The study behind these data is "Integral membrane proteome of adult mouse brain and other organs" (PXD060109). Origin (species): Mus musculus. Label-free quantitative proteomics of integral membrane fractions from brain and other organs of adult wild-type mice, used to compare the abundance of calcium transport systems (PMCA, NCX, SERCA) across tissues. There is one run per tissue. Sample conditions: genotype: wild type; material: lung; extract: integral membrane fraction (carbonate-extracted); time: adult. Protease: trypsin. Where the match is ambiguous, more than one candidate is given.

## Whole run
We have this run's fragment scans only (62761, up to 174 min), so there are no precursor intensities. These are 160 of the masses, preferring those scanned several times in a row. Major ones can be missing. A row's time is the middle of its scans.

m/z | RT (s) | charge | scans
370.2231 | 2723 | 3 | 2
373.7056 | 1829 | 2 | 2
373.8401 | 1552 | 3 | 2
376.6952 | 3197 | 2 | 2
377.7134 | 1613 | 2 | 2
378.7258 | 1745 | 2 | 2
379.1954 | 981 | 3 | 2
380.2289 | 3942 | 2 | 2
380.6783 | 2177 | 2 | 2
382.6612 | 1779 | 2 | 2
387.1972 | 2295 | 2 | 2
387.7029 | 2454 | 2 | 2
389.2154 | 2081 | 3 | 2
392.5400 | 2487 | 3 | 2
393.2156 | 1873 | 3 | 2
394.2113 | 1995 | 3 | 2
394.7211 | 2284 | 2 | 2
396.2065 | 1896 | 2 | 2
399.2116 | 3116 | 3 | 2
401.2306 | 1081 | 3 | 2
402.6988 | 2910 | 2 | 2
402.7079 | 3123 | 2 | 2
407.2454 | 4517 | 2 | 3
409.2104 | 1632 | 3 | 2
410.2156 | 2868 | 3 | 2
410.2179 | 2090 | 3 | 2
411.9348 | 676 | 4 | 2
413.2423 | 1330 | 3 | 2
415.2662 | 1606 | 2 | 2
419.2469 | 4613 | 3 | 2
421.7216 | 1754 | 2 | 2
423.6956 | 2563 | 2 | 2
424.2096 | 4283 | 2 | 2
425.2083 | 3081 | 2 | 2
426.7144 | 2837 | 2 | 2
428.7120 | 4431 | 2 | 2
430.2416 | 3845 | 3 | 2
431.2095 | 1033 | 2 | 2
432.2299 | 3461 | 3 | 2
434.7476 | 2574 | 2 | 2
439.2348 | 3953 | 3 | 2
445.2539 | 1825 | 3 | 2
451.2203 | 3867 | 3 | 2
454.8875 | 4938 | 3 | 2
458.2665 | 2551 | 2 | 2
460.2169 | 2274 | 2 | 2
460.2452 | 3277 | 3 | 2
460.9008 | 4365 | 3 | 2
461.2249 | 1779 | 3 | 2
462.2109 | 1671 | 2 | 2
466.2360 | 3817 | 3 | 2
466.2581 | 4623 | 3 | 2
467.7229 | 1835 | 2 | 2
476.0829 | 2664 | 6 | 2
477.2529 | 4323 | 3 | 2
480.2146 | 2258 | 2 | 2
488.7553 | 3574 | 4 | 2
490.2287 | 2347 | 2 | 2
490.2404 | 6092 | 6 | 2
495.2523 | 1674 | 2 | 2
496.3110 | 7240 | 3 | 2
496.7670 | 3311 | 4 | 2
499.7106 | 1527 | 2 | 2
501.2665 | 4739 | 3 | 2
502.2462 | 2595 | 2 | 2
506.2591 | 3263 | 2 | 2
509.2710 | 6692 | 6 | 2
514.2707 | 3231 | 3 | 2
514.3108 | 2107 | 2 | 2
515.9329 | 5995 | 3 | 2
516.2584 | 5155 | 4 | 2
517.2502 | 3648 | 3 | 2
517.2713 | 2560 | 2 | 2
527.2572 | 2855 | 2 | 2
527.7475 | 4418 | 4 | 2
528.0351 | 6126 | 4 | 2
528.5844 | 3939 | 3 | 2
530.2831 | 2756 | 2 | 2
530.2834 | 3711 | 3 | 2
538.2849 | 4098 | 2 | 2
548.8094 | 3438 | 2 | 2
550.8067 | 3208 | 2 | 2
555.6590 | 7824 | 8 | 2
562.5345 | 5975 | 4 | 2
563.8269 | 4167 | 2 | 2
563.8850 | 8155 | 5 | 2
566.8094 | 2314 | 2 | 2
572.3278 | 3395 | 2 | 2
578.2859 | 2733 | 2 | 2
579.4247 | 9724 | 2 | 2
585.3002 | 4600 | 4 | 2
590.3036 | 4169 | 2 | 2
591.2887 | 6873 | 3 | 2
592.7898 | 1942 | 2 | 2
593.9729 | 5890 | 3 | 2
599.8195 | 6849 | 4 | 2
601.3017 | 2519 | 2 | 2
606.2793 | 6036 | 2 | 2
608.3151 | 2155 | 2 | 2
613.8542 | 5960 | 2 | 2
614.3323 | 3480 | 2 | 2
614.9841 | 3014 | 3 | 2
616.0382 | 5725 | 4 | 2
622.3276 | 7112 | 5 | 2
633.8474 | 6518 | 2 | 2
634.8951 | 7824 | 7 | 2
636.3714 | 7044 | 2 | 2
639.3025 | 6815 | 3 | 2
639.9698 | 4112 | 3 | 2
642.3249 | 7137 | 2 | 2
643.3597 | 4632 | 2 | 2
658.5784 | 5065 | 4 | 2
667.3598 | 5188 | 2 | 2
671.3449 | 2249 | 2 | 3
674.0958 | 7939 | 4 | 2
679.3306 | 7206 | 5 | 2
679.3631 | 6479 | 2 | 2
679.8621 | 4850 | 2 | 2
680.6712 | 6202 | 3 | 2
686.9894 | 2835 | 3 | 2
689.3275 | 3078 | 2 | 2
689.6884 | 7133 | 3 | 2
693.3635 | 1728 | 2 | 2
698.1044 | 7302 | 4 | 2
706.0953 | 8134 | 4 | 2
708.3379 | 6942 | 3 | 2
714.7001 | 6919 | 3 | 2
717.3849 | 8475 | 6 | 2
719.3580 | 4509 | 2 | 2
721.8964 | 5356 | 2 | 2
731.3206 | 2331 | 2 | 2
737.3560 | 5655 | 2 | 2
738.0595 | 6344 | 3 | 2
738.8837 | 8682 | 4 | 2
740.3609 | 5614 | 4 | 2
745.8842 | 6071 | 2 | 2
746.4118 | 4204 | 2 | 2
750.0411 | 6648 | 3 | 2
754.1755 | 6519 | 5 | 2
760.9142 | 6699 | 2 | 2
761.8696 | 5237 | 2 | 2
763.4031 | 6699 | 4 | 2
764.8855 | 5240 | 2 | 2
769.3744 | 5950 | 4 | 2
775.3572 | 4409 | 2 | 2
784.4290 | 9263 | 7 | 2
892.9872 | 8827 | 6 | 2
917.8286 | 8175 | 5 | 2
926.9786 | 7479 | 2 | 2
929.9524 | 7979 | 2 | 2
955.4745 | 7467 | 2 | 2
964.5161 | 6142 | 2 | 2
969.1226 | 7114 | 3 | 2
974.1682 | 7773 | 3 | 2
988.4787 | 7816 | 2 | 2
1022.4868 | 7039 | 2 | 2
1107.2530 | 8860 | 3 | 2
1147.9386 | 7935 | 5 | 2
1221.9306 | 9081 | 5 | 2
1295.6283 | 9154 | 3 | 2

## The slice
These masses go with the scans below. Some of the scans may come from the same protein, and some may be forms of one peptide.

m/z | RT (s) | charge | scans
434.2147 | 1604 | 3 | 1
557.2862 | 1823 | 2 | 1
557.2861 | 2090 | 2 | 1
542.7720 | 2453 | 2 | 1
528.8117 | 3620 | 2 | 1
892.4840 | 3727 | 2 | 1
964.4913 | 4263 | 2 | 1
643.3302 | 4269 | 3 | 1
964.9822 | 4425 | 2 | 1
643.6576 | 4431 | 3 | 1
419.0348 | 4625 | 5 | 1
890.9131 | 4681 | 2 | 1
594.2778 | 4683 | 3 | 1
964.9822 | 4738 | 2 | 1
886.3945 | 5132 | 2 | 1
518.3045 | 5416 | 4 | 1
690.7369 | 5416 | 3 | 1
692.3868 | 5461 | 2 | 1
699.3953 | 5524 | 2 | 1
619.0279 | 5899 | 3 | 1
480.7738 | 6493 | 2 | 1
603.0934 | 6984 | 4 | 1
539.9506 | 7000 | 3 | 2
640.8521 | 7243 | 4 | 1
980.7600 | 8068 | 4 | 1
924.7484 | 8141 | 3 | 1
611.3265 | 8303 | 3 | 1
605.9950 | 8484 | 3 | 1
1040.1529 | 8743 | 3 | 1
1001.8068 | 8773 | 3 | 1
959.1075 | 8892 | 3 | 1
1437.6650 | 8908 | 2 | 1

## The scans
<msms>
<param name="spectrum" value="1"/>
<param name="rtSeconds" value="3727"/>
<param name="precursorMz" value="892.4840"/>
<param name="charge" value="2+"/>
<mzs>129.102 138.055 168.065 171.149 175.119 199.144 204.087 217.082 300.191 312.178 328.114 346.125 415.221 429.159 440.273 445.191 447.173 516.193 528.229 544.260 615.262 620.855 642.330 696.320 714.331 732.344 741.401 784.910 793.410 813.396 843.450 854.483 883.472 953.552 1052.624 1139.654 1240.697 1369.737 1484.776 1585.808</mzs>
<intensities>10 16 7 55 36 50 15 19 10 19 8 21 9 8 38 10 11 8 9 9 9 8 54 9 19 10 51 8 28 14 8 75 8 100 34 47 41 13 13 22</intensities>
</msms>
Top hit: VVTDETSVVLVSDKHR (confident)
Protein: Ankyrin-1 (Ank1, Q02357)
Fragment matches: y(1) at 175.119 | y(2) at 312.178 | y(3) at 440.273 | y(5) at 642.330 | y(6) at 741.401 | y(7) at 854.483 | y(8) at 953.552 | y(9) at 1052.624 | y(10) at 1139.654 | y(11) at 1240.697 | y(11)^2 at 620.855 | y(12) at 1369.737 | y(13) at 1484.776 | y(14) at 1585.808 | y(14)^2 at 793.410 | b(2) at 199.144 | b(3) at 300.191 | b(4) at 415.221 | b(5) at 544.260 | b(7) at 732.344 | y(14)-NH3^2 at 784.910 | b(7)-H2O at 714.331 | b(8)-H2O at 813.396 | a(2) at 171.149 | precursor-H2O^2 at 883.472 | int(TD) at 217.082 | int(TDE-H2O) at 328.114 | int(TDE) at 346.125 | int(VTDE) at 445.191 | int(TDET) at 447.173

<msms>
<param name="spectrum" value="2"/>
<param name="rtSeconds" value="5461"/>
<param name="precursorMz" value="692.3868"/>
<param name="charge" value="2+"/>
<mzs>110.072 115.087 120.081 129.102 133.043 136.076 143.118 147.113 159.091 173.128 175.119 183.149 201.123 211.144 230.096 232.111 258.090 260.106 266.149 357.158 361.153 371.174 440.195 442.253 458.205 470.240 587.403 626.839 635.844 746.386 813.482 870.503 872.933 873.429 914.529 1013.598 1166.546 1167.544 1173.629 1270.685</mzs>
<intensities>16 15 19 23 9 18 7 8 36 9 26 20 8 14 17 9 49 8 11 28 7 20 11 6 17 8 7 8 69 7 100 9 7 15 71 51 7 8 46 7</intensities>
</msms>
Top hit: IPC(+57.02)VTPETVVIR (confident)
Protein: Ankyrin-1 (Ank1, Q02357)
Fragment matches: y(1) at 175.119 | y(7) at 813.482 | y(8) at 914.529 | y(9) at 1013.598 | y(10) at 1173.629 | y(11) at 1270.685 | y(11)^2 at 635.844 | b(2) at 211.144 | b(3) at 371.174 | b(4) at 470.240 | y(11)-H2O^2 at 626.839 | a(2) at 183.149 | int(VT-CO) at 173.128 | int(VT) at 201.123 | int(PC(+57.02)-CO) at 230.096 | int(C(+57.02)V-CO) at 232.111 | int(PC(+57.02)) at 258.090 | int(C(+57.02)V) at 260.106 | int(PC(+57.02)V) at 357.158 | int(C(+57.02)VT) at 361.153 | int(PC(+57.02)VT) at 458.205 | imm(C(cam)) at 133.043

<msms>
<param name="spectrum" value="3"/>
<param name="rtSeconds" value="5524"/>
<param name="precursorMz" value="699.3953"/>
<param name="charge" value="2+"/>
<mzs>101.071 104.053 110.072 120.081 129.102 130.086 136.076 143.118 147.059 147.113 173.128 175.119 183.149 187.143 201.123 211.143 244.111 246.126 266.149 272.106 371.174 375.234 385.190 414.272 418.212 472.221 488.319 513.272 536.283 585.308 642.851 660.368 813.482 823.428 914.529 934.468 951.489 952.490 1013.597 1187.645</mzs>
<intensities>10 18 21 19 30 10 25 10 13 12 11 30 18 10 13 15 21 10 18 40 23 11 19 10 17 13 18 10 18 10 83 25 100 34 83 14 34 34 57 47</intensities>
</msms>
Relative to scan 2, the neutral mass is about 14.02 Da heavier. The peaks in common include that scan's b(2), y(1), y(7), y(8) and y(9). Moved by the same mass, divided by the ion's charge: that scan's b(3) to 385.190, y(10) to 1187.645, y(11)^2 to 642.851.
Top hit: IPC(+71.04)VTPETVVIR (fairly confident)
Protein: Ankyrin-1 (Ank1, Q02357)
Fragment matches: y(1) at 175.119 | y(7) at 813.482 | y(8) at 914.529 | y(9) at 1013.597 | y(10) at 1187.645 | y(11)^2 at 642.851 | b(2) at 211.143 | b(3) at 385.190 | b(5) at 585.308 | a(2) at 183.149 | int(VT-CO) at 173.128 | int(VT) at 201.123 | int(PC(+71.04)-CO) at 244.111 | int(PC(+71.04)) at 272.106 | int(PC(+71.04)V) at 371.174 | int(PC(+71.04)VT) at 472.221

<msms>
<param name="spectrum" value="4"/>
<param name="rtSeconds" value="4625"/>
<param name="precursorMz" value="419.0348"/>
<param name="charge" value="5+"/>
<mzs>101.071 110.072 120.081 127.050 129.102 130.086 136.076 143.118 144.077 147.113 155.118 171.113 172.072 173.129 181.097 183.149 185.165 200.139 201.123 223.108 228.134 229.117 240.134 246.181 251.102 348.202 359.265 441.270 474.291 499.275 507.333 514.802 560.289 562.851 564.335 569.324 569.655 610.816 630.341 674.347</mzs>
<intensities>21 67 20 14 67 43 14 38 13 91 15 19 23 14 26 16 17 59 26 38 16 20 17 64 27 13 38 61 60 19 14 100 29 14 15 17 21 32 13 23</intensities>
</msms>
Top hit: NGLTPLHVAVHHNNLDIVK (fairly confident)
Protein: Ankyrin-1 (Ank1, Q02357)
Fragment matches: y(1) at 147.113 | y(2) at 246.181 | y(3) at 359.265 | y(4) at 474.291 | y(11)^2 at 630.341 | y(13)^3 at 499.275 | y(15)^3 at 569.324 | b(2) at 172.072 | y(1)-H2O at 129.102 | y(1)-NH3 at 130.086 | a(2) at 144.077 | int(PLH) at 348.202 | int(LDIV) at 441.270 | imm(H) at 110.072 | y(15)^3 M+1 at 569.655

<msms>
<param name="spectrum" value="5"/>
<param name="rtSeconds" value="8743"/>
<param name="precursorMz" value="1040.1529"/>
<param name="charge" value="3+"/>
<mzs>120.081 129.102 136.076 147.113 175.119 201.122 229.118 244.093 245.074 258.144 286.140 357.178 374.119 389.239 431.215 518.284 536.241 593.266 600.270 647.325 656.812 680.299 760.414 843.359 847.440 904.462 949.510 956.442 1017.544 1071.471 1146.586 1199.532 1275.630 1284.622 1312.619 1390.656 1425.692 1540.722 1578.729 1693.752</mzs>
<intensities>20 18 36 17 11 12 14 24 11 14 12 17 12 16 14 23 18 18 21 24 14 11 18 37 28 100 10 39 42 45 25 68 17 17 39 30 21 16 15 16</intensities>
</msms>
Top hit: SRYGESYLDQILN(+0.98)GMDEELGSLEELEK (confident)
Protein: Ankyrin-1 (Ank1, Q02357)
Fragment matches: y(1) at 147.113 | y(3) at 389.239 | y(4) at 518.284 | y(5) at 647.325 | y(6) at 760.414 | y(7) at 847.440 | y(8) at 904.462 | y(9) at 1017.544 | y(10) at 1146.586 | y(11) at 1275.630 | y(12) at 1390.656 | y(14) at 1578.729 | y(15) at 1693.752 | b(5) at 593.266 | b(6) at 680.299 | b(7) at 843.359 | b(8) at 956.442 | b(9) at 1071.471 | b(9)^2 at 536.241 | b(10) at 1199.532 | b(10)^2 at 600.270 | b(11) at 1312.619 | b(11)^2 at 656.812 | b(12) at 1425.692 | b(13) at 1540.722 | y(1)-H2O at 129.102 | y(2)-H2O at 258.144 | a(11) at 1284.622 | int(SL) at 201.122 | int(LD) at 229.118 | int(DQ) at 244.093 | int(DE) at 245.074 | int(LN(+0.98)G) at 286.140 | int(LDQ) at 357.178 | int(DEE) at 374.119 | imm(Y) at 136.076

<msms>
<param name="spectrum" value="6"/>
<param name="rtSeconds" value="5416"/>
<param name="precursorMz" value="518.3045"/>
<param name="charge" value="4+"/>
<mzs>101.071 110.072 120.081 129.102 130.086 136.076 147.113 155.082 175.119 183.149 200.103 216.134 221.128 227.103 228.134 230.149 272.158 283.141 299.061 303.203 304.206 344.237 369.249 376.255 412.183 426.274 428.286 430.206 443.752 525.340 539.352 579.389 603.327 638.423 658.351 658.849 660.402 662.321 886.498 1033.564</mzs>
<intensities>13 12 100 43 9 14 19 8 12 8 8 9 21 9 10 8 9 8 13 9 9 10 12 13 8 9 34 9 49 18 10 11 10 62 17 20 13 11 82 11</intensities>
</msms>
Top hit: SKLVPLVQATFPENAVTKK (confident)
Protein: Ankyrin-1 (Ank1, Q02357)
Fragment matches: y(1) at 147.113 | y(3) at 376.255 | y(6) at 660.402 | y(8) at 886.498 | y(8)^2 at 443.752 | y(9) at 1033.564 | y(11)^2 at 603.327 | b(2) at 216.134 | b(4) at 428.286 | b(5) at 525.340 | b(6) at 638.423 | b(7)^2 at 369.249 | y(1)-H2O at 129.102 | y(1)-NH3 at 130.086 | y(12)-H2O^2 at 658.351 | y(12)-NH3^2 at 658.849 | int(QA) at 200.103 | int(PE) at 227.103 | int(VQ) at 228.134 | int(TK) at 230.149 | int(AVT) at 272.158 | int(PENA) at 412.183 | imm(Q) at 101.071 | imm(F) at 120.081

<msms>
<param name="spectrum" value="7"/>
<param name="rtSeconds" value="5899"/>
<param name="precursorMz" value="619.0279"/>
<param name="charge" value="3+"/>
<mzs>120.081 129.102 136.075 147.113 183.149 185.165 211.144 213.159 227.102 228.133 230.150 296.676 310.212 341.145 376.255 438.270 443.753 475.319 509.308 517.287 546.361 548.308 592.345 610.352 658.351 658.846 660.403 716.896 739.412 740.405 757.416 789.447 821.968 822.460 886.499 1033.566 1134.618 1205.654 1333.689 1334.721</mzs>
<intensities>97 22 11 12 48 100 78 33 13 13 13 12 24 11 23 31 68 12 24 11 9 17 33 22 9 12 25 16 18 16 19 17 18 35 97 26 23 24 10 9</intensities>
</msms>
Relative to scan 6, the neutral mass is about 215.13 Da lighter. Recurring here: that scan's y(1), y(3), y(6), y(8), y(8)^2 and y(9). Moved by the same mass: that scan's b(4) to 213.159 (b(2) here), b(5) to 310.212 (b(3) here).
Top hit: LVPLVQATFPENAVTKK (confident)
Protein: Ankyrin-1 (Ank1, Q02357)
Fragment matches: y(1) at 147.113 | y(3) at 376.255 | y(4) at 475.319 | y(5) at 546.361 | y(6) at 660.403 | y(7) at 789.447 | y(8) at 886.499 | y(8)^2 at 443.753 | y(9) at 1033.566 | y(9)^2 at 517.287 | y(10) at 1134.618 | y(11) at 1205.654 | y(13)^2 at 716.896 | y(15)^2 at 821.968 | y(15)^3 at 548.308 | b(2) at 213.159 | b(3) at 310.212 | y(1)-H2O at 129.102 | y(12)-H2O^2 at 658.351 | y(12)-NH3^2 at 658.846 | a(2) at 185.165 | int(PL-CO) at 183.149 | int(PL) at 211.144 | int(PE) at 227.102 | int(VQ) at 228.133 | int(TK) at 230.150 | int(PEN) at 341.145 | int(PLVQ) at 438.270 | int(PLVQA) at 509.308 | int(PLVQAT) at 610.352 | imm(F) at 120.081

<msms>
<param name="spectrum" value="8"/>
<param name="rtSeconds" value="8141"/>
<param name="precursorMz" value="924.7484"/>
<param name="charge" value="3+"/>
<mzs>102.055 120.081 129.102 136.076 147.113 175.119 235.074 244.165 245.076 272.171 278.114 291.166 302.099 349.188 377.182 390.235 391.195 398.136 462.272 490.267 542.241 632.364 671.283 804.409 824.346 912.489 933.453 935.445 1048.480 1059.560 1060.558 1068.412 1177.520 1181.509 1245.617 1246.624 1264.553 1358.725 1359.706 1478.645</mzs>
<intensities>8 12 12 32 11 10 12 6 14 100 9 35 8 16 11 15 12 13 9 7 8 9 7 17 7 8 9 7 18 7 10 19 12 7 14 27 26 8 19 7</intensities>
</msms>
Top hit: M(+15.99)SYPETVDEILDVSEDEGDELVGSK (confident)
Protein: Ankyrin-1 (Ank1, Q02357)
Fragment matches: y(1) at 147.113 | y(3) at 291.166 | y(4) at 390.235 | y(6) at 632.364 | y(8) at 804.409 | y(9) at 933.453 | y(10) at 1048.480 | y(11) at 1177.520 | y(12) at 1264.553 | y(14) at 1478.645 | b(2) at 235.074 | b(3) at 398.136 | b(7) at 824.346 | b(9) at 1068.412 | b(10) at 1181.509 | y(1)-H2O at 129.102 | int(DE) at 245.076 | int(DEG) at 302.099 | int(PETVD) at 542.241 | int(PETVDE) at 671.283 | imm(E) at 102.055 | imm(Y) at 136.076

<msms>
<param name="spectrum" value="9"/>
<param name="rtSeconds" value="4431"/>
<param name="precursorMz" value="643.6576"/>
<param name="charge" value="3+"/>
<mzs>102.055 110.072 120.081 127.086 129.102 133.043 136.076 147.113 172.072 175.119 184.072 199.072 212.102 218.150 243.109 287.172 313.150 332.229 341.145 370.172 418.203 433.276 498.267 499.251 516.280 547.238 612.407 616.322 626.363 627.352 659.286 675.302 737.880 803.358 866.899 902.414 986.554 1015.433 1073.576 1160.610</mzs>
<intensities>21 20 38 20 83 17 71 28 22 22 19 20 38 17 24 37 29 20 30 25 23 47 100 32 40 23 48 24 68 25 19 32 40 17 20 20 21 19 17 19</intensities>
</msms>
Top hit: NGASPNEVSSN(+0.98)GTTPLAIAK (fairly confident)
Protein: Ankyrin-1 (Ank1, Q02357)
Fragment matches: y(1) at 147.113 | y(2) at 218.150 | y(6) at 612.407 | y(10) at 986.554 | y(11) at 1073.576 | y(12) at 1160.610 | b(2) at 172.072 | b(3) at 243.109 | y(1)-H2O at 129.102 | imm(E) at 102.055

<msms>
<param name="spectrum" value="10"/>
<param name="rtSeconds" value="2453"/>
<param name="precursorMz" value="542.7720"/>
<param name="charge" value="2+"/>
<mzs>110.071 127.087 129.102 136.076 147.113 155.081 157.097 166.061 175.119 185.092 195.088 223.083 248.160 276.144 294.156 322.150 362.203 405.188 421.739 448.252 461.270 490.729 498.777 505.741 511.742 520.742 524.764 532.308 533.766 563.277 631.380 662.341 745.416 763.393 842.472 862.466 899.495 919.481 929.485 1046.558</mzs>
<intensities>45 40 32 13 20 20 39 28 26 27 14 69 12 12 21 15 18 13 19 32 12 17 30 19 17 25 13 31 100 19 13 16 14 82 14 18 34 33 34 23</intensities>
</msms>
Top hit: (+27.99)-HGVTVDATTR (fairly confident)
Protein: Ankyrin-1 (Ank1, Q02357)
Fragment matches: y(1) at 175.119 | y(4) at 448.252 | y(5) at 563.277 | y(6) at 662.341 | y(7) at 763.393 | y(8) at 862.466 | y(9) at 919.481 | b(1) at 166.061 | b(2) at 223.083 | b(3) at 322.150 | b(8)^2 at 405.188 | a(2) at 195.088 | a(3) at 294.156 | precursor-H2O^2 at 533.766 | int(GV-CO) at 129.102 | int(GV) at 157.097 | imm(H) at 110.071

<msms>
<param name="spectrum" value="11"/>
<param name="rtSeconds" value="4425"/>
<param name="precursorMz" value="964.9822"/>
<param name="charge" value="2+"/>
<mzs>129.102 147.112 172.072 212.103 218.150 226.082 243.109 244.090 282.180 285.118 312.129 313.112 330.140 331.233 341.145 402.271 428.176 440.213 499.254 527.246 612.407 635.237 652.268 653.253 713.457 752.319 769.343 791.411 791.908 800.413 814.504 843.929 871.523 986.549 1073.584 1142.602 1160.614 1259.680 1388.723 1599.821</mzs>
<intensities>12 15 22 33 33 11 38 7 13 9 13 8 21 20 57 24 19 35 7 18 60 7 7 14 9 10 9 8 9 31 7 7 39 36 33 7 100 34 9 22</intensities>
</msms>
Same neutral mass as scan 9, at another charge and at about the same time. Shared peaks include that scan's b(2), b(3), y(1), y(2), y(6), y(10), y(11) and y(12).
Top hit: NGASPNEVSSN(+0.98)GTTPLAIAK (confident)
Protein: Ankyrin-1 (Ank1, Q02357)
Fragment matches: y(1) at 147.112 | y(2) at 218.150 | y(3) at 331.233 | y(4) at 402.271 | y(6) at 612.407 | y(7) at 713.457 | y(8) at 814.504 | y(9) at 871.523 | y(10) at 986.549 | y(11) at 1073.584 | y(12) at 1160.614 | y(13) at 1259.680 | y(14) at 1388.723 | y(16) at 1599.821 | y(16)^2 at 800.413 | y(17)^2 at 843.929 | b(2) at 172.072 | b(3) at 243.109 | b(4) at 330.140 | b(8) at 769.343 | y(1)-H2O at 129.102 | y(12)-H2O at 1142.602 | y(16)-H2O^2 at 791.411 | y(16)-NH3^2 at 791.908 | b(3)-NH3 at 226.082 | b(4)-H2O at 312.129 | b(4)-NH3 at 313.112 | b(7)-H2O at 652.268 | b(7)-NH3 at 653.253 | b(8)-NH3 at 752.319 | int(PN) at 212.103 | int(PLA) at 282.180 | int(PNE) at 341.145 | int(SPNE) at 428.176 | int(PNEV) at 440.213 | int(PNEVS) at 527.246

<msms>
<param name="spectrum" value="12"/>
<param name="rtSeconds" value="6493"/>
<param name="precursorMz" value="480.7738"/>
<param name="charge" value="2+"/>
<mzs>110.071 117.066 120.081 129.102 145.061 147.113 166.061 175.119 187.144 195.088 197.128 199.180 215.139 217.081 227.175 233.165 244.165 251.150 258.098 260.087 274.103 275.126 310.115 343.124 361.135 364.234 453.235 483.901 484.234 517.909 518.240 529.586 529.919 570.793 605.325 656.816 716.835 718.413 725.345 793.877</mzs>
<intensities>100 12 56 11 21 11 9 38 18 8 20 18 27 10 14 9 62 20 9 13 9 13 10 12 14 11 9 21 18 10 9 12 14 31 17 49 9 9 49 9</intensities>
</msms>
Top hit: ELLDFVPK (fairly confident)
Protein: Ankyrin-1 (Ank1, Q02357)
Fragment matches: y(1) at 147.113 | y(2) at 244.165 | y(5) at 605.325 | y(6) at 718.413 | y(1)-H2O at 129.102 | b(4)-H2O at 453.235 | a(2) at 215.139 | imm(F) at 120.081

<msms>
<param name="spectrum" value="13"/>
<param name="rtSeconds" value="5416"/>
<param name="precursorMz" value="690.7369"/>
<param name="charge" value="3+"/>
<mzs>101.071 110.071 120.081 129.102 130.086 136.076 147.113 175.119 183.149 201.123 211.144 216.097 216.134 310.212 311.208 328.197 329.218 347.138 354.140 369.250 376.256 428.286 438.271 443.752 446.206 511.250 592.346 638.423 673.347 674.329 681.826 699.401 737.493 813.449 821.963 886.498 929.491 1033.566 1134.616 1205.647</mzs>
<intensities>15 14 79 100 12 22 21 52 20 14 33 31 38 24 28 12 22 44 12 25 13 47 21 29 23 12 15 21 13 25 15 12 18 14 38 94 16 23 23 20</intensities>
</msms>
The same neutral mass as scan 6, in a different charge state and at about the same time. Recurring here: that scan's b(4), b(6), b(7)^2, y(1), y(3), y(8), y(8)^2 and y(9).
Top hit: SKLVPLVQATFPENAVTKK (confident)
Protein: Ankyrin-1 (Ank1, Q02357)
Fragment matches: y(1) at 147.113 | y(3) at 376.256 | y(8) at 886.498 | y(8)^2 at 443.752 | y(9) at 1033.566 | y(10) at 1134.616 | y(11) at 1205.647 | y(15)^2 at 821.963 | b(2) at 216.134 | b(3) at 329.218 | b(4) at 428.286 | b(6) at 638.423 | b(7) at 737.493 | b(7)^2 at 369.250 | y(1)-H2O at 129.102 | y(1)-NH3 at 130.086 | y(15)-NH3^2 at 813.449 | b(3)-H2O at 311.208 | int(PL-CO) at 183.149 | int(VT) at 201.123 | int(PL) at 211.144 | int(LVP) at 310.212 | int(PLVQ) at 438.271 | int(PENAV) at 511.250 | imm(Q) at 101.071 | imm(F) at 120.081

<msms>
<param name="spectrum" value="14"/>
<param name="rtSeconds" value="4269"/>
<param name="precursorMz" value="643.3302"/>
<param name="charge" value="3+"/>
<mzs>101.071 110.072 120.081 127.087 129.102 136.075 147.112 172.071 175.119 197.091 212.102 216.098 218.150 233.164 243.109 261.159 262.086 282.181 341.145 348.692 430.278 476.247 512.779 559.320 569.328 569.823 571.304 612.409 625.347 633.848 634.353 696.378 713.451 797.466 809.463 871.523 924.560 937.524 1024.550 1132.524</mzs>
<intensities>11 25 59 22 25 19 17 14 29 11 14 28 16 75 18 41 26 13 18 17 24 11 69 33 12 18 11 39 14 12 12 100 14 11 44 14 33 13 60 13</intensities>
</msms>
Against scan 11, this peptide measures about 0.98 Da lighter. The peaks in common include scan 11's b(2), b(3), y(1), y(2), y(6), y(7) and y(9).
Top hit: NGASPNEVSSNGTTPLAIAK (fairly confident)
Protein: Ankyrin-1 (Ank1, Q02357)
Fragment matches: y(1) at 147.112 | y(2) at 218.150 | y(6) at 612.409 | y(7) at 713.451 | y(9) at 871.523 | b(2) at 172.071 | b(3) at 243.109 | y(1)-H2O at 129.102

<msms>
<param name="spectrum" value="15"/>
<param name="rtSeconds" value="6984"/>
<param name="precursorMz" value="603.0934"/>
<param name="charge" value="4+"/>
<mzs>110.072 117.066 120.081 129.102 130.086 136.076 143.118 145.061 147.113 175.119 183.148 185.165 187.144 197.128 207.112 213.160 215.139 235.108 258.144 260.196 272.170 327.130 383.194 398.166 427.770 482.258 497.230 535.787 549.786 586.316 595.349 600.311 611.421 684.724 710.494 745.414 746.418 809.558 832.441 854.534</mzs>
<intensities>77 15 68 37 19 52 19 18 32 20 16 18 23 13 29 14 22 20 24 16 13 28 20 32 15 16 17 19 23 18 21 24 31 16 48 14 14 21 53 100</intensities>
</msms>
Top hit: SGLTPLHLVSQEGHVPVADVLIK (fairly confident)
Protein: Ankyrin-1 (Ank1, Q02357)
Fragment matches: y(1) at 147.113 | y(2) at 260.196 | y(3)^2 at 187.144 | y(8) at 854.534 | y(8)^2 at 427.770 | y(14)^2 at 746.418 | b(2) at 145.061 | b(3) at 258.144 | y(1)-H2O at 129.102 | y(1)-NH3 at 130.086 | a(2) at 117.066 | int(PVAD) at 383.194 | int(PVADV) at 482.258 | int(PVADVL) at 595.349 | imm(H) at 110.072

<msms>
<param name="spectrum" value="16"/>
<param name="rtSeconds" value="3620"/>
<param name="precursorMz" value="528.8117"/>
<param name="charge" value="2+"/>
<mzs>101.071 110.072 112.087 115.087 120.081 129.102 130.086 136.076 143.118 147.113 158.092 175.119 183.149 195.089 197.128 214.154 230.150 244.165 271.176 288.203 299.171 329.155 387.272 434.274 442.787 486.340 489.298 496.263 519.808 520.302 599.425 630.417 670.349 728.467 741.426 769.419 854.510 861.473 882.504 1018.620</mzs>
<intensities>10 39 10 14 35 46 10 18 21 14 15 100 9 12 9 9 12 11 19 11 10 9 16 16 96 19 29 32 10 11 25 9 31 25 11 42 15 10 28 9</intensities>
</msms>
Top hit: GDRELVVLR (confident)
Protein: Ankyrin-1 (Ank1, Q02357)
Fragment matches: y(1) at 175.119 | y(2) at 288.203 | y(3) at 387.272 | y(4) at 486.340 | y(5) at 599.425 | y(6) at 728.467 | y(7)^2 at 442.787 | b(3) at 329.155 | b(6) at 670.349 | b(7) at 769.419 | b(8) at 882.504 | y(1)-NH3 at 158.092 | y(2)-NH3 at 271.176 | y(7)-NH3^2 at 434.274 | a(7) at 741.426 | a(8) at 854.510 | precursor-H2O^2 at 519.808 | precursor-NH3^2 at 520.302 | imm(R-NH3) at 112.087

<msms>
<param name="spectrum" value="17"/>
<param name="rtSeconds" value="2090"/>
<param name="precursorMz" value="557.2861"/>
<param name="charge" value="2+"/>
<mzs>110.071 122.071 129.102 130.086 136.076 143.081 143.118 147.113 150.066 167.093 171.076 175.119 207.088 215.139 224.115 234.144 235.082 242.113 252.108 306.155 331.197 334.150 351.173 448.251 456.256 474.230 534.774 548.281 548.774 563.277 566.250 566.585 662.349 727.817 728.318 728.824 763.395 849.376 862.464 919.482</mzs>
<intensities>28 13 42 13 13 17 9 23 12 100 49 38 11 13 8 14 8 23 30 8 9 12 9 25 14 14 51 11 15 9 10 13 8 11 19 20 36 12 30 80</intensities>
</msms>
Compared with scan 10, this peptide measures about 29.03 Da heavier. Shared peaks include scan 10's y(1), y(4), y(5), y(6), y(7), y(8) and y(9). Shifted by that mass: that scan's b(2) to 252.108, b(3) to 351.173.
Top hit: H(+57.02)GVTVDATTR (tentative); (+57.02)-HGVTVDATTR (doubtful)
Protein: Ankyrin-1 (Ank1, Q02357)
Fragment matches, assuming the first: y(1) at 175.119 | y(4) at 448.251 | y(5) at 563.277 | y(6) at 662.349 | y(7) at 763.395 | y(8) at 862.464 | y(9) at 919.482 | b(2) at 252.108 | b(3) at 351.173 | a(1) at 167.093 | a(2) at 224.115 | precursor-H2O^2 at 548.281 | precursor-NH3^2 at 548.774 | imm(H) at 110.071

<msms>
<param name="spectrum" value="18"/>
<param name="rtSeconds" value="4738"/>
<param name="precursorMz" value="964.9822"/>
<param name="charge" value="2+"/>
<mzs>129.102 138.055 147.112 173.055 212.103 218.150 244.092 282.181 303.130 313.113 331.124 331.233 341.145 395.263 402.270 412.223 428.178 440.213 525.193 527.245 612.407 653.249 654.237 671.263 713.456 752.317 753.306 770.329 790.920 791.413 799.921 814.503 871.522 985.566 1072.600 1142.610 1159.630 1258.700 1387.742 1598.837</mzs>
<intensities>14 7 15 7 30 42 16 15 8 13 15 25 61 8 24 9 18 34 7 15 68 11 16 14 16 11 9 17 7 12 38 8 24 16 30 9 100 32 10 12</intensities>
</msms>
The same precursor as scan 11, but 5 min later. A modification may sit on another residue here, which would move the fragments between the two sites. The peaks in common include scan 11's y(1), y(2), y(3), y(4), y(6), y(7), y(8) and y(9).
Top hit: N(+0.98)GASPNEVSSNGTTPLAIAK (confident)
Protein: Ankyrin-1 (Ank1, Q02357)
Fragment matches: y(1) at 147.112 | y(2) at 218.150 | y(3) at 331.233 | y(4) at 402.270 | y(6) at 612.407 | y(7) at 713.456 | y(8) at 814.503 | y(9) at 871.522 | y(10) at 985.566 | y(11) at 1072.600 | y(12) at 1159.630 | y(13) at 1258.700 | y(14) at 1387.742 | y(16) at 1598.837 | y(16)^2 at 799.921 | b(2) at 173.055 | b(3) at 244.092 | b(4) at 331.124 | b(5) at 428.178 | b(7) at 671.263 | b(8) at 770.329 | y(1)-H2O at 129.102 | y(12)-NH3 at 1142.610 | y(16)-H2O^2 at 790.920 | y(16)-NH3^2 at 791.413 | b(4)-H2O at 313.113 | b(6)-NH3 at 525.193 | b(7)-H2O at 653.249 | b(7)-NH3 at 654.237 | b(8)-H2O at 752.317 | b(8)-NH3 at 753.306 | a(4) at 303.130 | int(PN) at 212.103 | int(PLA) at 282.181 | int(PNE) at 341.145 | int(PLAI) at 395.263 | int(PNEV) at 440.213 | int(PNEVS) at 527.245

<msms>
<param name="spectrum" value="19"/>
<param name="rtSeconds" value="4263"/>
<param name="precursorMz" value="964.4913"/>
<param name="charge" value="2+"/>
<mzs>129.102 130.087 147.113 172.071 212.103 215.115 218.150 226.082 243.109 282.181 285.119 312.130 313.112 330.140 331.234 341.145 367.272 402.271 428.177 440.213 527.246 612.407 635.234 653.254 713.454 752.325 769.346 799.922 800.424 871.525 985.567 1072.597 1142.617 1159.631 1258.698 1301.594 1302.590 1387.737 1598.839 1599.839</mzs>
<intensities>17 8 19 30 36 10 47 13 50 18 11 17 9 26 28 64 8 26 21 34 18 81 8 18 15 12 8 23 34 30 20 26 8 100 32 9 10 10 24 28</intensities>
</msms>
The same neutral mass as scan 14, in a different charge state and at about the same time. Shared peaks include scan 14's b(2), b(3), y(1), y(2), y(6), y(7) and y(9).
Top hit: NGASPNEVSSNGTTPLAIAK (confident)
Protein: Ankyrin-1 (Ank1, Q02357)
Fragment matches: y(1) at 147.113 | y(2) at 218.150 | y(3) at 331.234 | y(4) at 402.271 | y(6) at 612.407 | y(7) at 713.454 | y(9) at 871.525 | y(10) at 985.567 | y(11) at 1072.597 | y(12) at 1159.631 | y(13) at 1258.698 | y(14) at 1387.737 | y(16) at 1598.839 | y(16)^2 at 799.922 | b(2) at 172.071 | b(3) at 243.109 | b(4) at 330.140 | b(8) at 769.346 | y(1)-H2O at 129.102 | y(1)-NH3 at 130.087 | b(3)-NH3 at 226.082 | b(4)-H2O at 312.130 | b(4)-NH3 at 313.112 | b(7)-NH3 at 653.254 | b(8)-NH3 at 752.325 | a(3) at 215.115 | int(PN) at 212.103 | int(PLA) at 282.181 | int(PNE) at 341.145 | int(SPNE) at 428.177 | int(PNEV) at 440.213 | int(PNEVS) at 527.246 | y(16)^2 M+1 at 800.424 | y(16) M+1 at 1599.839

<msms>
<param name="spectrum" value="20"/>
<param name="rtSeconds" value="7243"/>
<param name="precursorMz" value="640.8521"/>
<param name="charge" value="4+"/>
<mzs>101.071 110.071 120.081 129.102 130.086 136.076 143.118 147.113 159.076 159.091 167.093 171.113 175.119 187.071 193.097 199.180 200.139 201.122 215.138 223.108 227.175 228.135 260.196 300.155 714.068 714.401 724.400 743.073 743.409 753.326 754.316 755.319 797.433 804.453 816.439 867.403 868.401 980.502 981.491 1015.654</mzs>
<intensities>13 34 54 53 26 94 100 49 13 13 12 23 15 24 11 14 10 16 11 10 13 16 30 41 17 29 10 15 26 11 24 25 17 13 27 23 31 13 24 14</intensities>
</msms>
Top hit: LGYSPLH(+57.02)QAAQQGHTDIVTLLLK (doubtful); (+57.02)-LGYSPLHQAAQQGHTDIVTLLLK (doubtful); LGYSPLHQAAQQGH(+57.02)TDIVTLLLK (doubtful)
Protein: Ankyrin-1 (Ank1, Q02357), if the peptide is right
Fragment matches, assuming the first: y(1) at 147.113 | y(2) at 260.196 | y(15)^2 at 804.453 | y(19)^3 at 714.068 | y(20)^3 at 743.073 | y(21)^3 at 797.433 | y(22)^3 at 816.439 | b(2) at 171.113 | y(1)-H2O at 129.102 | y(1)-NH3 at 130.086 | a(2) at 143.118 | int(LL-CO) at 199.180 | int(VT) at 201.122 | int(TL) at 215.138 | int(LL) at 227.175 | imm(Q) at 101.071 | imm(H) at 110.071 | imm(Y) at 136.076 | y(19)^3 M+1 at 714.401 | y(20)^3 M+1 at 743.409

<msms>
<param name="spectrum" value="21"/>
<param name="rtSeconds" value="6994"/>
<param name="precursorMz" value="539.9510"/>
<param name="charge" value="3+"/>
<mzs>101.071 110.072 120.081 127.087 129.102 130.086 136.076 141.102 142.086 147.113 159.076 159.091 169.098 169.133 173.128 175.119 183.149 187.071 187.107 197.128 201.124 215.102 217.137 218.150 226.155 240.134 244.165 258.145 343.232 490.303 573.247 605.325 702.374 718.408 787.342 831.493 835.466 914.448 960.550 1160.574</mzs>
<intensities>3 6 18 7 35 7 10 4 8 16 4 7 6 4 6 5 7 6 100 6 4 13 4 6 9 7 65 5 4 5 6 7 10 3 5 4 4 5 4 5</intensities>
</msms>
Against scan 12, this peptide measures about 657.30 Da heavier. The peaks in common include scan 12's y(1), y(2), y(5) and y(6).
Top hit: DVGEEKELLDFVPK (confident)
Protein: Ankyrin-1 (Ank1, Q02357)
Fragment matches: y(1) at 147.113 | y(2) at 244.165 | y(3) at 343.232 | y(4) at 490.303 | y(5) at 605.325 | y(6) at 718.408 | y(7) at 831.493 | y(8) at 960.550 | y(12)^2 at 702.374 | b(2) at 215.102 | b(7) at 787.342 | y(1)-H2O at 129.102 | y(1)-NH3 at 130.086 | y(2)-H2O at 226.155 | a(2) at 187.107 | int(GE-CO) at 159.076 | int(VP-CO) at 169.133 | int(GE) at 187.071 | int(VP) at 197.128 | int(EK-H2O) at 240.134 | int(EK) at 258.145 | imm(F) at 120.081

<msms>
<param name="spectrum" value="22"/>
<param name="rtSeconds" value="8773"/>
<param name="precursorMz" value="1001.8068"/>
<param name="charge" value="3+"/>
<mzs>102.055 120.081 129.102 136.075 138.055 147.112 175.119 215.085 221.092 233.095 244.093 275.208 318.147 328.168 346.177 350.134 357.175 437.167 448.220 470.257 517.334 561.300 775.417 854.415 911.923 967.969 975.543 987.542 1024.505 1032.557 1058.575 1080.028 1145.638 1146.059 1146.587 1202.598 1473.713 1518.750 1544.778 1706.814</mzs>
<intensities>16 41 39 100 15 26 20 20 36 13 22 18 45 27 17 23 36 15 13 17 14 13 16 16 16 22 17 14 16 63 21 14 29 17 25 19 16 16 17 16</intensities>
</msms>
Top hit: YGESYLDQILN(+0.98)GMDEELGSLEELEKK (fairly confident)
Protein: Ankyrin-1 (Ank1, Q02357)
Fragment matches: y(1) at 147.112 | y(2) at 275.208 | y(4) at 517.334 | y(6) at 775.417 | y(8) at 975.543 | y(9) at 1032.557 | y(10) at 1145.638 | y(13) at 1518.750 | y(15) at 1706.814 | y(17)^2 at 967.969 | y(18)^2 at 1024.505 | y(20)^2 at 1146.059 | y(21)^2 at 1202.598 | b(2) at 221.092 | b(3) at 350.134 | b(4) at 437.167 | y(1)-H2O at 129.102 | y(19)-NH3^2 at 1080.028 | int(DQ) at 244.093 | int(LDQ) at 357.175 | imm(E) at 102.055 | imm(Y) at 136.075

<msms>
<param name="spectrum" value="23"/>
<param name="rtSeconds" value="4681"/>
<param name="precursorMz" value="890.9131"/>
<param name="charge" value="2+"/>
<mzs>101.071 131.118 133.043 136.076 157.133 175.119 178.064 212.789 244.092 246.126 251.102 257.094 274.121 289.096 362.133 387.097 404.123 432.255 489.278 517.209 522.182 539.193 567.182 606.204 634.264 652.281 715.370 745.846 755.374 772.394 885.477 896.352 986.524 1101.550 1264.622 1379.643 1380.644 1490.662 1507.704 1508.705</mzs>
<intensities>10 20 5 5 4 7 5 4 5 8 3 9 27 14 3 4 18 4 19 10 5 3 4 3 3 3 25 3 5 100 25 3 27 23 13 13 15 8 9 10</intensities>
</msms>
Top hit: LC(+57.02)QDYDTIGPEGGSLR (confident)
Protein: Ankyrin-1 (Ank1, Q02357)
Fragment matches: y(1) at 175.119 | y(4) at 432.255 | y(5) at 489.278 | y(7) at 715.370 | y(8) at 772.394 | y(9) at 885.477 | y(10) at 986.524 | y(11) at 1101.550 | y(12) at 1264.622 | y(13) at 1379.643 | y(14) at 1507.704 | b(2) at 274.121 | b(4) at 517.209 | b(7) at 896.352 | y(8)-NH3 at 755.374 | y(14)-NH3 at 1490.662 | y(14)-NH3^2 at 745.846 | a(2) at 246.126 | int(QD) at 244.092 | int(C(+57.02)Q) at 289.096 | int(C(+57.02)QD) at 404.123 | int(QDYD) at 522.182 | imm(Q) at 101.071 | imm(C(cam)) at 133.043 | imm(Y) at 136.076 | y(13) M+1 at 1380.644 | y(14) M+1 at 1508.705

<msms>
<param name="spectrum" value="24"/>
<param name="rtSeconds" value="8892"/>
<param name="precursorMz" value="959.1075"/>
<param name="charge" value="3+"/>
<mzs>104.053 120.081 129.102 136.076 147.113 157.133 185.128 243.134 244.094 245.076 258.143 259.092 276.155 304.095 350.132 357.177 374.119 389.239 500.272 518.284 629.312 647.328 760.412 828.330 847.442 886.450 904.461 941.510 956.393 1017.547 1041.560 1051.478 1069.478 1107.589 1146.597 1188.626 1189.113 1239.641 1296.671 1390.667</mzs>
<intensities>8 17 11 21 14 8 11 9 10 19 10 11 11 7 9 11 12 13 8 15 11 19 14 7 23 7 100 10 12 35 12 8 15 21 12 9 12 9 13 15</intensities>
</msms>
Compared with scan 22, this peptide measures about 128.10 Da lighter. The peaks in common include that scan's b(3) and y(1). Moved by the same mass: scan 22's y(4) to 389.239 (y(3) here), y(6) to 647.328 (y(5) here), y(8) to 847.442 (y(7) here), y(9) to 904.461 (y(8) here), y(10) to 1017.547 (y(9) here).
Top hit: YGESYLDQILN(+0.98)GMDEELGSLEELEK (fairly confident)
Protein: Ankyrin-1 (Ank1, Q02357)
Fragment matches: y(1) at 147.113 | y(2) at 276.155 | y(3) at 389.239 | y(4) at 518.284 | y(5) at 647.328 | y(6) at 760.412 | y(7) at 847.442 | y(8) at 904.461 | y(9) at 1017.547 | y(10) at 1146.597 | y(12) at 1390.667 | b(3) at 350.132 | b(7) at 828.330 | b(8) at 956.393 | b(9) at 1069.478 | y(1)-H2O at 129.102 | y(2)-H2O at 258.143 | y(4)-H2O at 500.272 | y(5)-H2O at 629.312 | y(8)-H2O at 886.450 | b(9)-H2O at 1051.478 | int(EL) at 243.134 | int(DQ) at 244.094 | int(DE) at 245.076 | int(EE) at 259.092 | int(N(+0.98)GM) at 304.095 | int(LDQ) at 357.177 | int(DEE) at 374.119 | imm(M) at 104.053 | imm(Y) at 136.076

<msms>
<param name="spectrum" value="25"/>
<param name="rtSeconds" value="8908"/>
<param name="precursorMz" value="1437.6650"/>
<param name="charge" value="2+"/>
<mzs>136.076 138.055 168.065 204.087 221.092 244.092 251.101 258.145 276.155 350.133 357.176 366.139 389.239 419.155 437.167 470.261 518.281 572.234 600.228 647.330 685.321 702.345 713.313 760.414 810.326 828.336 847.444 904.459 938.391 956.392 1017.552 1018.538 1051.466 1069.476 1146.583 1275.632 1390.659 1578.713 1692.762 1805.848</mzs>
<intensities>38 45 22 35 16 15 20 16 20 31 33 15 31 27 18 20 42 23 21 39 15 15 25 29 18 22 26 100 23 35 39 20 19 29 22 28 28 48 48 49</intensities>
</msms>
Compared with scan 24, this peptide measures about 0.99 Da lighter. Shared peaks include that scan's y(4), y(5), y(6), y(7), y(8), y(9), y(10) and y(12).
Top hit: YGESYLDQILNGMDEELGSLEELEK (confident)
Protein: Ankyrin-1 (Ank1, Q02357)
Fragment matches: y(2) at 276.155 | y(3) at 389.239 | y(4) at 518.281 | y(5) at 647.330 | y(6) at 760.414 | y(7) at 847.444 | y(8) at 904.459 | y(9) at 1017.552 | y(10) at 1146.583 | y(11) at 1275.632 | y(12) at 1390.659 | y(14) at 1578.713 | y(15) at 1692.762 | y(16) at 1805.848 | b(2) at 221.092 | b(3) at 350.133 | b(4) at 437.167 | b(5) at 600.228 | b(6) at 713.313 | b(7) at 828.336 | b(8) at 956.392 | b(9) at 1069.476 | y(2)-H2O at 258.145 | b(4)-H2O at 419.155 | b(7)-H2O at 810.326 | b(8)-H2O at 938.391 | b(9)-H2O at 1051.466 | a(5) at 572.234 | a(6) at 685.321 | int(DQ) at 244.092 | int(SY) at 251.101 | int(LDQ) at 357.176 | int(LDQI) at 470.261 | imm(Y) at 136.076

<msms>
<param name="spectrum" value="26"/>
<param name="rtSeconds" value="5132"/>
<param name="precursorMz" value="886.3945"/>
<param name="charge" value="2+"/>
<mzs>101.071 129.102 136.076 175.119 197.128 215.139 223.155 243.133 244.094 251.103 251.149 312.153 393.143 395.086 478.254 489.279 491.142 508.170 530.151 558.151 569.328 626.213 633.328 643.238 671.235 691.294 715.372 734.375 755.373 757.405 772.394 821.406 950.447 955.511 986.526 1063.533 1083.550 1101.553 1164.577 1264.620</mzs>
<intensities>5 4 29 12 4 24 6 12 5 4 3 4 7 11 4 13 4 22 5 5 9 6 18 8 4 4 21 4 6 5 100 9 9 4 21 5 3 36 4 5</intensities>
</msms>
Relative to scan 23, the neutral mass is about 9.04 Da lighter. The peaks in common include scan 23's y(1), y(5), y(7), y(8), y(10), y(11) and y(12). Moved by the same mass: scan 23's b(4) to 508.170.
Top hit: LC(+47.98)QDYDTIGPEGGSLR (fairly confident)
Protein: Ankyrin-1 (Ank1, Q02357)
Fragment matches: y(1) at 175.119 | y(5) at 489.279 | y(7) at 715.372 | y(8) at 772.394 | y(10) at 986.526 | y(11) at 1101.553 | y(12) at 1264.620 | b(3) at 393.143 | b(4) at 508.170 | b(5) at 671.235 | y(8)-NH3 at 755.373 | y(11)-H2O at 1083.550 | b(4)-NH3 at 491.142 | a(5) at 643.238 | int(TI-H2O) at 197.128 | int(TI) at 215.139 | int(QD) at 244.094 | int(C(+47.98)QD) at 395.086 | int(C(+47.98)QDY) at 558.151 | imm(Q) at 101.071 | imm(Y) at 136.076

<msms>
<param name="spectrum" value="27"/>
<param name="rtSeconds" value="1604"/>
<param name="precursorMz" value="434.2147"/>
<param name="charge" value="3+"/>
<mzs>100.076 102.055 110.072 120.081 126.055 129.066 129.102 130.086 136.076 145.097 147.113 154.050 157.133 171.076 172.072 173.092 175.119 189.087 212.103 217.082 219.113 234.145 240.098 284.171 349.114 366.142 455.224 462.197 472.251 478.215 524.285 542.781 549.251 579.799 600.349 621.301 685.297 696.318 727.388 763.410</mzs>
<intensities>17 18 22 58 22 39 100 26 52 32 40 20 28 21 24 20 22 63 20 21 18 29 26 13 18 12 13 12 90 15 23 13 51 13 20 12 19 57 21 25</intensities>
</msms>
Top hit: SENGSVWKEHK (fairly confident)
Protein: Ankyrin-1 (Ank1, Q02357)
Fragment matches: y(1) at 147.113 | y(2) at 284.171 | y(5) at 727.388 | y(9)^2 at 542.781 | b(2) at 217.082 | y(1)-H2O at 129.102 | y(1)-NH3 at 130.086 | y(4)-NH3 at 524.285 | a(2) at 189.087 | imm(E) at 102.055 | imm(H) at 110.072

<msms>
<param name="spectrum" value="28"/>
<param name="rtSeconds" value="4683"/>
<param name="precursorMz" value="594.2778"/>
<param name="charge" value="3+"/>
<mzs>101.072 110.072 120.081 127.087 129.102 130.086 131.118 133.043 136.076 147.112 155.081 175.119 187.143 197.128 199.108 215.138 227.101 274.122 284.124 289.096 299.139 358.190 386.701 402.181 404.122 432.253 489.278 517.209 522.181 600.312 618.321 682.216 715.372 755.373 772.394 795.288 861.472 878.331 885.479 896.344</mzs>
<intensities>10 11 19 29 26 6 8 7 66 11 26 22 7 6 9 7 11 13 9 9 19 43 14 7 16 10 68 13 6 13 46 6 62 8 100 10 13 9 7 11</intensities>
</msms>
Same neutral mass as scan 23, at another charge and at about the same time. Recurring here: that scan's b(4), b(7), y(1), y(4), y(5), y(7), y(8) and y(9).
Top hit: LC(+57.02)QDYDTIGPEGGSLR (confident)
Protein: Ankyrin-1 (Ank1, Q02357)
Fragment matches: y(1) at 175.119 | y(4) at 432.253 | y(5) at 489.278 | y(6) at 618.321 | y(7) at 715.372 | y(7)^2 at 358.190 | y(8) at 772.394 | y(8)^2 at 386.701 | y(9) at 885.479 | b(2) at 274.122 | b(3) at 402.181 | b(4) at 517.209 | b(7) at 896.344 | y(6)-H2O at 600.312 | y(8)-NH3 at 755.373 | b(7)-H2O at 878.331 | int(GP-CO) at 127.087 | int(GP) at 155.081 | int(TI-CO) at 187.143 | int(TI-H2O) at 197.128 | int(PE-CO) at 199.108 | int(TI) at 215.138 | int(PE) at 227.101 | int(GPE) at 284.124 | int(C(+57.02)Q) at 289.096 | int(C(+57.02)QD) at 404.122 | int(QDYD) at 522.181 | imm(Q) at 101.072 | imm(C(cam)) at 133.043 | imm(Y) at 136.076

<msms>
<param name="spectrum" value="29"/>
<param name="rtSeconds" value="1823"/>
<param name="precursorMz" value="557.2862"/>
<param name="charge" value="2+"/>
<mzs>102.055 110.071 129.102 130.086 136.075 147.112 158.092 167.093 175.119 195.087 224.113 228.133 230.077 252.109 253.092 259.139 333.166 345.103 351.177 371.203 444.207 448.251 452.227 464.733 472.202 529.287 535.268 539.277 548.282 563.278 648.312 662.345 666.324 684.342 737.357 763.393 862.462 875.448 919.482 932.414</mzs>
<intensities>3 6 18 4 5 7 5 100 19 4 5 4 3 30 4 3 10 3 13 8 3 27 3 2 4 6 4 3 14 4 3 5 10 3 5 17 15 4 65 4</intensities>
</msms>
Relative to scan 10, this peptide measures about 29.03 Da heavier. Shared peaks include that scan's y(1), y(4), y(5), y(6), y(7), y(8) and y(9). Moved by the same mass: scan 10's b(2) to 252.109, b(3) to 351.177.
Top hit: H(+57.02)GVTVDATTR (tentative); (+57.02)-HGVTVDATTR (doubtful)
Protein: Ankyrin-1 (Ank1, Q02357)
Fragment matches, assuming the first: y(1) at 175.119 | y(4) at 448.251 | y(5) at 563.278 | y(6) at 662.345 | y(7) at 763.393 | y(8) at 862.462 | y(9) at 919.482 | b(2) at 252.109 | b(3) at 351.177 | b(4) at 452.227 | b(6) at 666.324 | b(7) at 737.357 | y(1)-NH3 at 158.092 | y(2)-NH3 at 259.139 | b(3)-H2O at 333.166 | b(6)-H2O at 648.312 | a(1) at 167.093 | a(2) at 224.113 | precursor-H2O^2 at 548.282 | imm(H) at 110.071

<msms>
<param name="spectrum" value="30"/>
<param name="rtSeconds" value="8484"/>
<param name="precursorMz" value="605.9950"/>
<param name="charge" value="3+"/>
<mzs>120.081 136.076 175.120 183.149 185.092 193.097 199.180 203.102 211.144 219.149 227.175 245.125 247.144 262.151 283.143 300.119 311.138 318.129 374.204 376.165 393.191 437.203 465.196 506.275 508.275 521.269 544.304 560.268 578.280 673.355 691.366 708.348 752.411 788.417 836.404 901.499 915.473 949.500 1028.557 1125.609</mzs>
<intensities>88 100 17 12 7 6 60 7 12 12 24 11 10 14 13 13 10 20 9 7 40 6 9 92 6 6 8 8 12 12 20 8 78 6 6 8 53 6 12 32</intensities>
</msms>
Top hit: IITTDFPLYFVIMSR (confident)
Protein: Ankyrin-1 (Ank1, Q02357)
Fragment matches: y(1) at 175.120 | y(2) at 262.151 | y(3) at 393.191 | y(4) at 506.275 | y(6) at 752.411 | y(7) at 915.473 | y(8) at 1028.557 | y(9) at 1125.609 | b(2) at 227.175 | b(6) at 691.366 | b(7) at 788.417 | b(8) at 901.499 | y(2)-NH3 at 245.125 | y(3)-NH3 at 376.165 | b(6)-H2O at 673.355 | a(2) at 199.180 | int(PL-CO) at 183.149 | int(TT-H2O) at 185.092 | int(TT) at 203.102 | int(PL) at 211.144 | int(FV-CO) at 219.149 | int(FV) at 247.144 | int(YF-CO) at 283.143 | int(TTD-H2O) at 300.119 | int(YF) at 311.138 | int(TTD) at 318.129 | int(PLY) at 374.204 | int(TTDF) at 465.196 | imm(F) at 120.081 | imm(Y) at 136.076

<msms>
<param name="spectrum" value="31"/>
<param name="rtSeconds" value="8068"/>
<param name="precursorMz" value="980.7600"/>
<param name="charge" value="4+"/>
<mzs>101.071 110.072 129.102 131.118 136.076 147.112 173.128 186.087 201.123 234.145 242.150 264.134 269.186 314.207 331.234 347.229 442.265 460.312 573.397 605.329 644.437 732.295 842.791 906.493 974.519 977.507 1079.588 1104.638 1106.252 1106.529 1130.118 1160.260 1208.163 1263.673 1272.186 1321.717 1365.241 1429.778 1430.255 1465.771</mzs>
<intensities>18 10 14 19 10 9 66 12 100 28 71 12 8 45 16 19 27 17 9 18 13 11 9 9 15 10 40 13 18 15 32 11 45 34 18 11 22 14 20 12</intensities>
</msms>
Top hit: SLLQYGGSANAESVQGVTPLHLAAQEGHTEMVALLLSK (confident)
Protein: Ankyrin-1 (Ank1, Q02357)
Fragment matches: y(1) at 147.112 | y(2) at 234.145 | y(3) at 347.229 | y(4) at 460.312 | y(5) at 573.397 | y(6) at 644.437 | y(10) at 1104.638 | y(18)^2 at 974.519 | y(20)^2 at 1079.588 | y(21)^2 at 1130.118 | y(23)^2 at 1208.163 | y(24)^2 at 1272.186 | y(25)^2 at 1321.717 | y(26)^2 at 1365.241 | y(34)^3 at 1160.260 | b(2) at 201.123 | b(3) at 314.207 | b(4) at 442.265 | b(5) at 605.329 | y(1)-H2O at 129.102 | y(24)-NH3^2 at 1263.673 | a(2) at 173.128 | int(AN) at 186.087 | int(LQ) at 242.150 | imm(Q) at 101.071 | imm(H) at 110.072 | imm(Y) at 136.076

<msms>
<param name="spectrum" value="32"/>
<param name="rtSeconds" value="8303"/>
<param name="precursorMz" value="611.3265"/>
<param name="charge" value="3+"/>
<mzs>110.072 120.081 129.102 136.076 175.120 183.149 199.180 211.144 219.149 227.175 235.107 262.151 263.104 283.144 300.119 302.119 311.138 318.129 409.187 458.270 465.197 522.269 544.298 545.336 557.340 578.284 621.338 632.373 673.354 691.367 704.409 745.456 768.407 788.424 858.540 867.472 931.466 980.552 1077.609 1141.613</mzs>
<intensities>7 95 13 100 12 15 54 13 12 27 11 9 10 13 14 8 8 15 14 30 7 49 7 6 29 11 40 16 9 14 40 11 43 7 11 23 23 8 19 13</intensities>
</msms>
Compared with scan 30, the neutral mass is about 15.99 Da heavier. Shared peaks include scan 30's b(2), b(6), b(7), y(1) and y(2). Shifted by that mass: that scan's y(3) to 409.187, y(4) to 522.269, y(6) to 768.407, y(7) to 931.466, y(9) to 1141.613.
Top hit: IITTDFPLYFVIM(+15.99)SR (confident)
Protein: Ankyrin-1 (Ank1, Q02357)
Fragment matches: y(1) at 175.120 | y(2) at 262.151 | y(3) at 409.187 | y(4) at 522.269 | y(5) at 621.338 | y(6) at 768.407 | y(7) at 931.466 | y(9) at 1141.613 | b(2) at 227.175 | b(5) at 544.298 | b(6) at 691.367 | b(7) at 788.424 | y(4)-CH4SO at 458.270 | y(5)-CH4SO at 557.340 | y(6)-CH4SO at 704.409 | y(7)-CH4SO at 867.472 | y(8)-CH4SO at 980.552 | y(9)-CH4SO at 1077.609 | b(6)-H2O at 673.354 | a(2) at 199.180 | int(PL-CO) at 183.149 | int(PL) at 211.144 | int(DF-CO) at 235.107 | int(DF) at 263.104 | int(YF-CO) at 283.144 | int(TTD-H2O) at 300.119 | int(YF) at 311.138 | int(TTD) at 318.129 | int(TTDF) at 465.197 | imm(F) at 120.081 | imm(Y) at 136.076

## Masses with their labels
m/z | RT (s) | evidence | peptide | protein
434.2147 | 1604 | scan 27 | SENGSVWKEHK | Ank1
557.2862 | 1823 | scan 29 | H(+57.02)GVTVDATTR (site uncertain) | Ank1
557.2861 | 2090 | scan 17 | H(+57.02)GVTVDATTR (site uncertain) | Ank1
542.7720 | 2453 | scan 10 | (+27.99)-HGVTVDATTR | Ank1
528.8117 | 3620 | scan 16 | GDRELVVLR | Ank1
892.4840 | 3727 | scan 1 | VVTDETSVVLVSDKHR | Ank1
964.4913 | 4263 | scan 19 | NGASPNEVSSNGTTPLAIAK | Ank1
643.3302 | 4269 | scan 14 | NGASPNEVSSNGTTPLAIAK | Ank1
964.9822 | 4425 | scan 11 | NGASPNEVSSN(+0.98)GTTPLAIAK | Ank1
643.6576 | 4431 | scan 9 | NGASPNEVSSN(+0.98)GTTPLAIAK | Ank1
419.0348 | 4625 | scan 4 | NGLTPLHVAVHHNNLDIVK | Ank1
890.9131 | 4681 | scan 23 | LC(+57.02)QDYDTIGPEGGSLR | Ank1
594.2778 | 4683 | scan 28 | LC(+57.02)QDYDTIGPEGGSLR | Ank1
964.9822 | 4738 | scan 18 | N(+0.98)GASPNEVSSNGTTPLAIAK | Ank1
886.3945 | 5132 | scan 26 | LC(+47.98)QDYDTIGPEGGSLR | Ank1
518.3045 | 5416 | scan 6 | SKLVPLVQATFPENAVTKK | Ank1
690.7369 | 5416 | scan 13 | SKLVPLVQATFPENAVTKK | Ank1
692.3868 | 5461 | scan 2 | IPC(+57.02)VTPETVVIR | Ank1
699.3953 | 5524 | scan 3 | IPC(+71.04)VTPETVVIR | Ank1
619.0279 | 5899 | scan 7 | LVPLVQATFPENAVTKK | Ank1
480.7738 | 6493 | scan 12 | ELLDFVPK | Ank1
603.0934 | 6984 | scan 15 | SGLTPLHLVSQEGHVPVADVLIK | Ank1
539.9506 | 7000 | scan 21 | DVGEEKELLDFVPK | Ank1
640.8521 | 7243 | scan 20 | LGYSPLH(+57.02)QAAQQGHTDIVTLLLK (only a guess) | Ank1, if the peptide is right
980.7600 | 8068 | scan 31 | SLLQYGGSANAESVQGVTPLHLAAQEGHTEMVALLLSK | Ank1
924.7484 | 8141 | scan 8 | M(+15.99)SYPETVDEILDVSEDEGDELVGSK | Ank1
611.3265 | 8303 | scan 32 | IITTDFPLYFVIM(+15.99)SR | Ank1
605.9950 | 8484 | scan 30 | IITTDFPLYFVIMSR | Ank1
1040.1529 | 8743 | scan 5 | SRYGESYLDQILN(+0.98)GMDEELGSLEELEK | Ank1
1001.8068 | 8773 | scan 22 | YGESYLDQILN(+0.98)GMDEELGSLEELEKK | Ank1
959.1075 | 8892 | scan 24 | YGESYLDQILN(+0.98)GMDEELGSLEELEK | Ank1
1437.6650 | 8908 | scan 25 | YGESYLDQILNGMDEELGSLEELEK | Ank1

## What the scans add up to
- Scans 1, 2, 3, 4, 5, 6, 7, 8, 9, 10, 11, 12, 13, 14, 15, 16, 17, 18, 19, 21, 22, 23, 24, 25, 26, 27, 28, 29, 30, 31 and 32: 19 peptides of Ankyrin-1 (Ank1, Q02357). These scans cover residues 564-582, 616-653, 663-695, 752-771, 784-824, 832-845, 858-869, 998-1045 and 1050-1099 of its 1862 residues. Scan 20 may belong here too.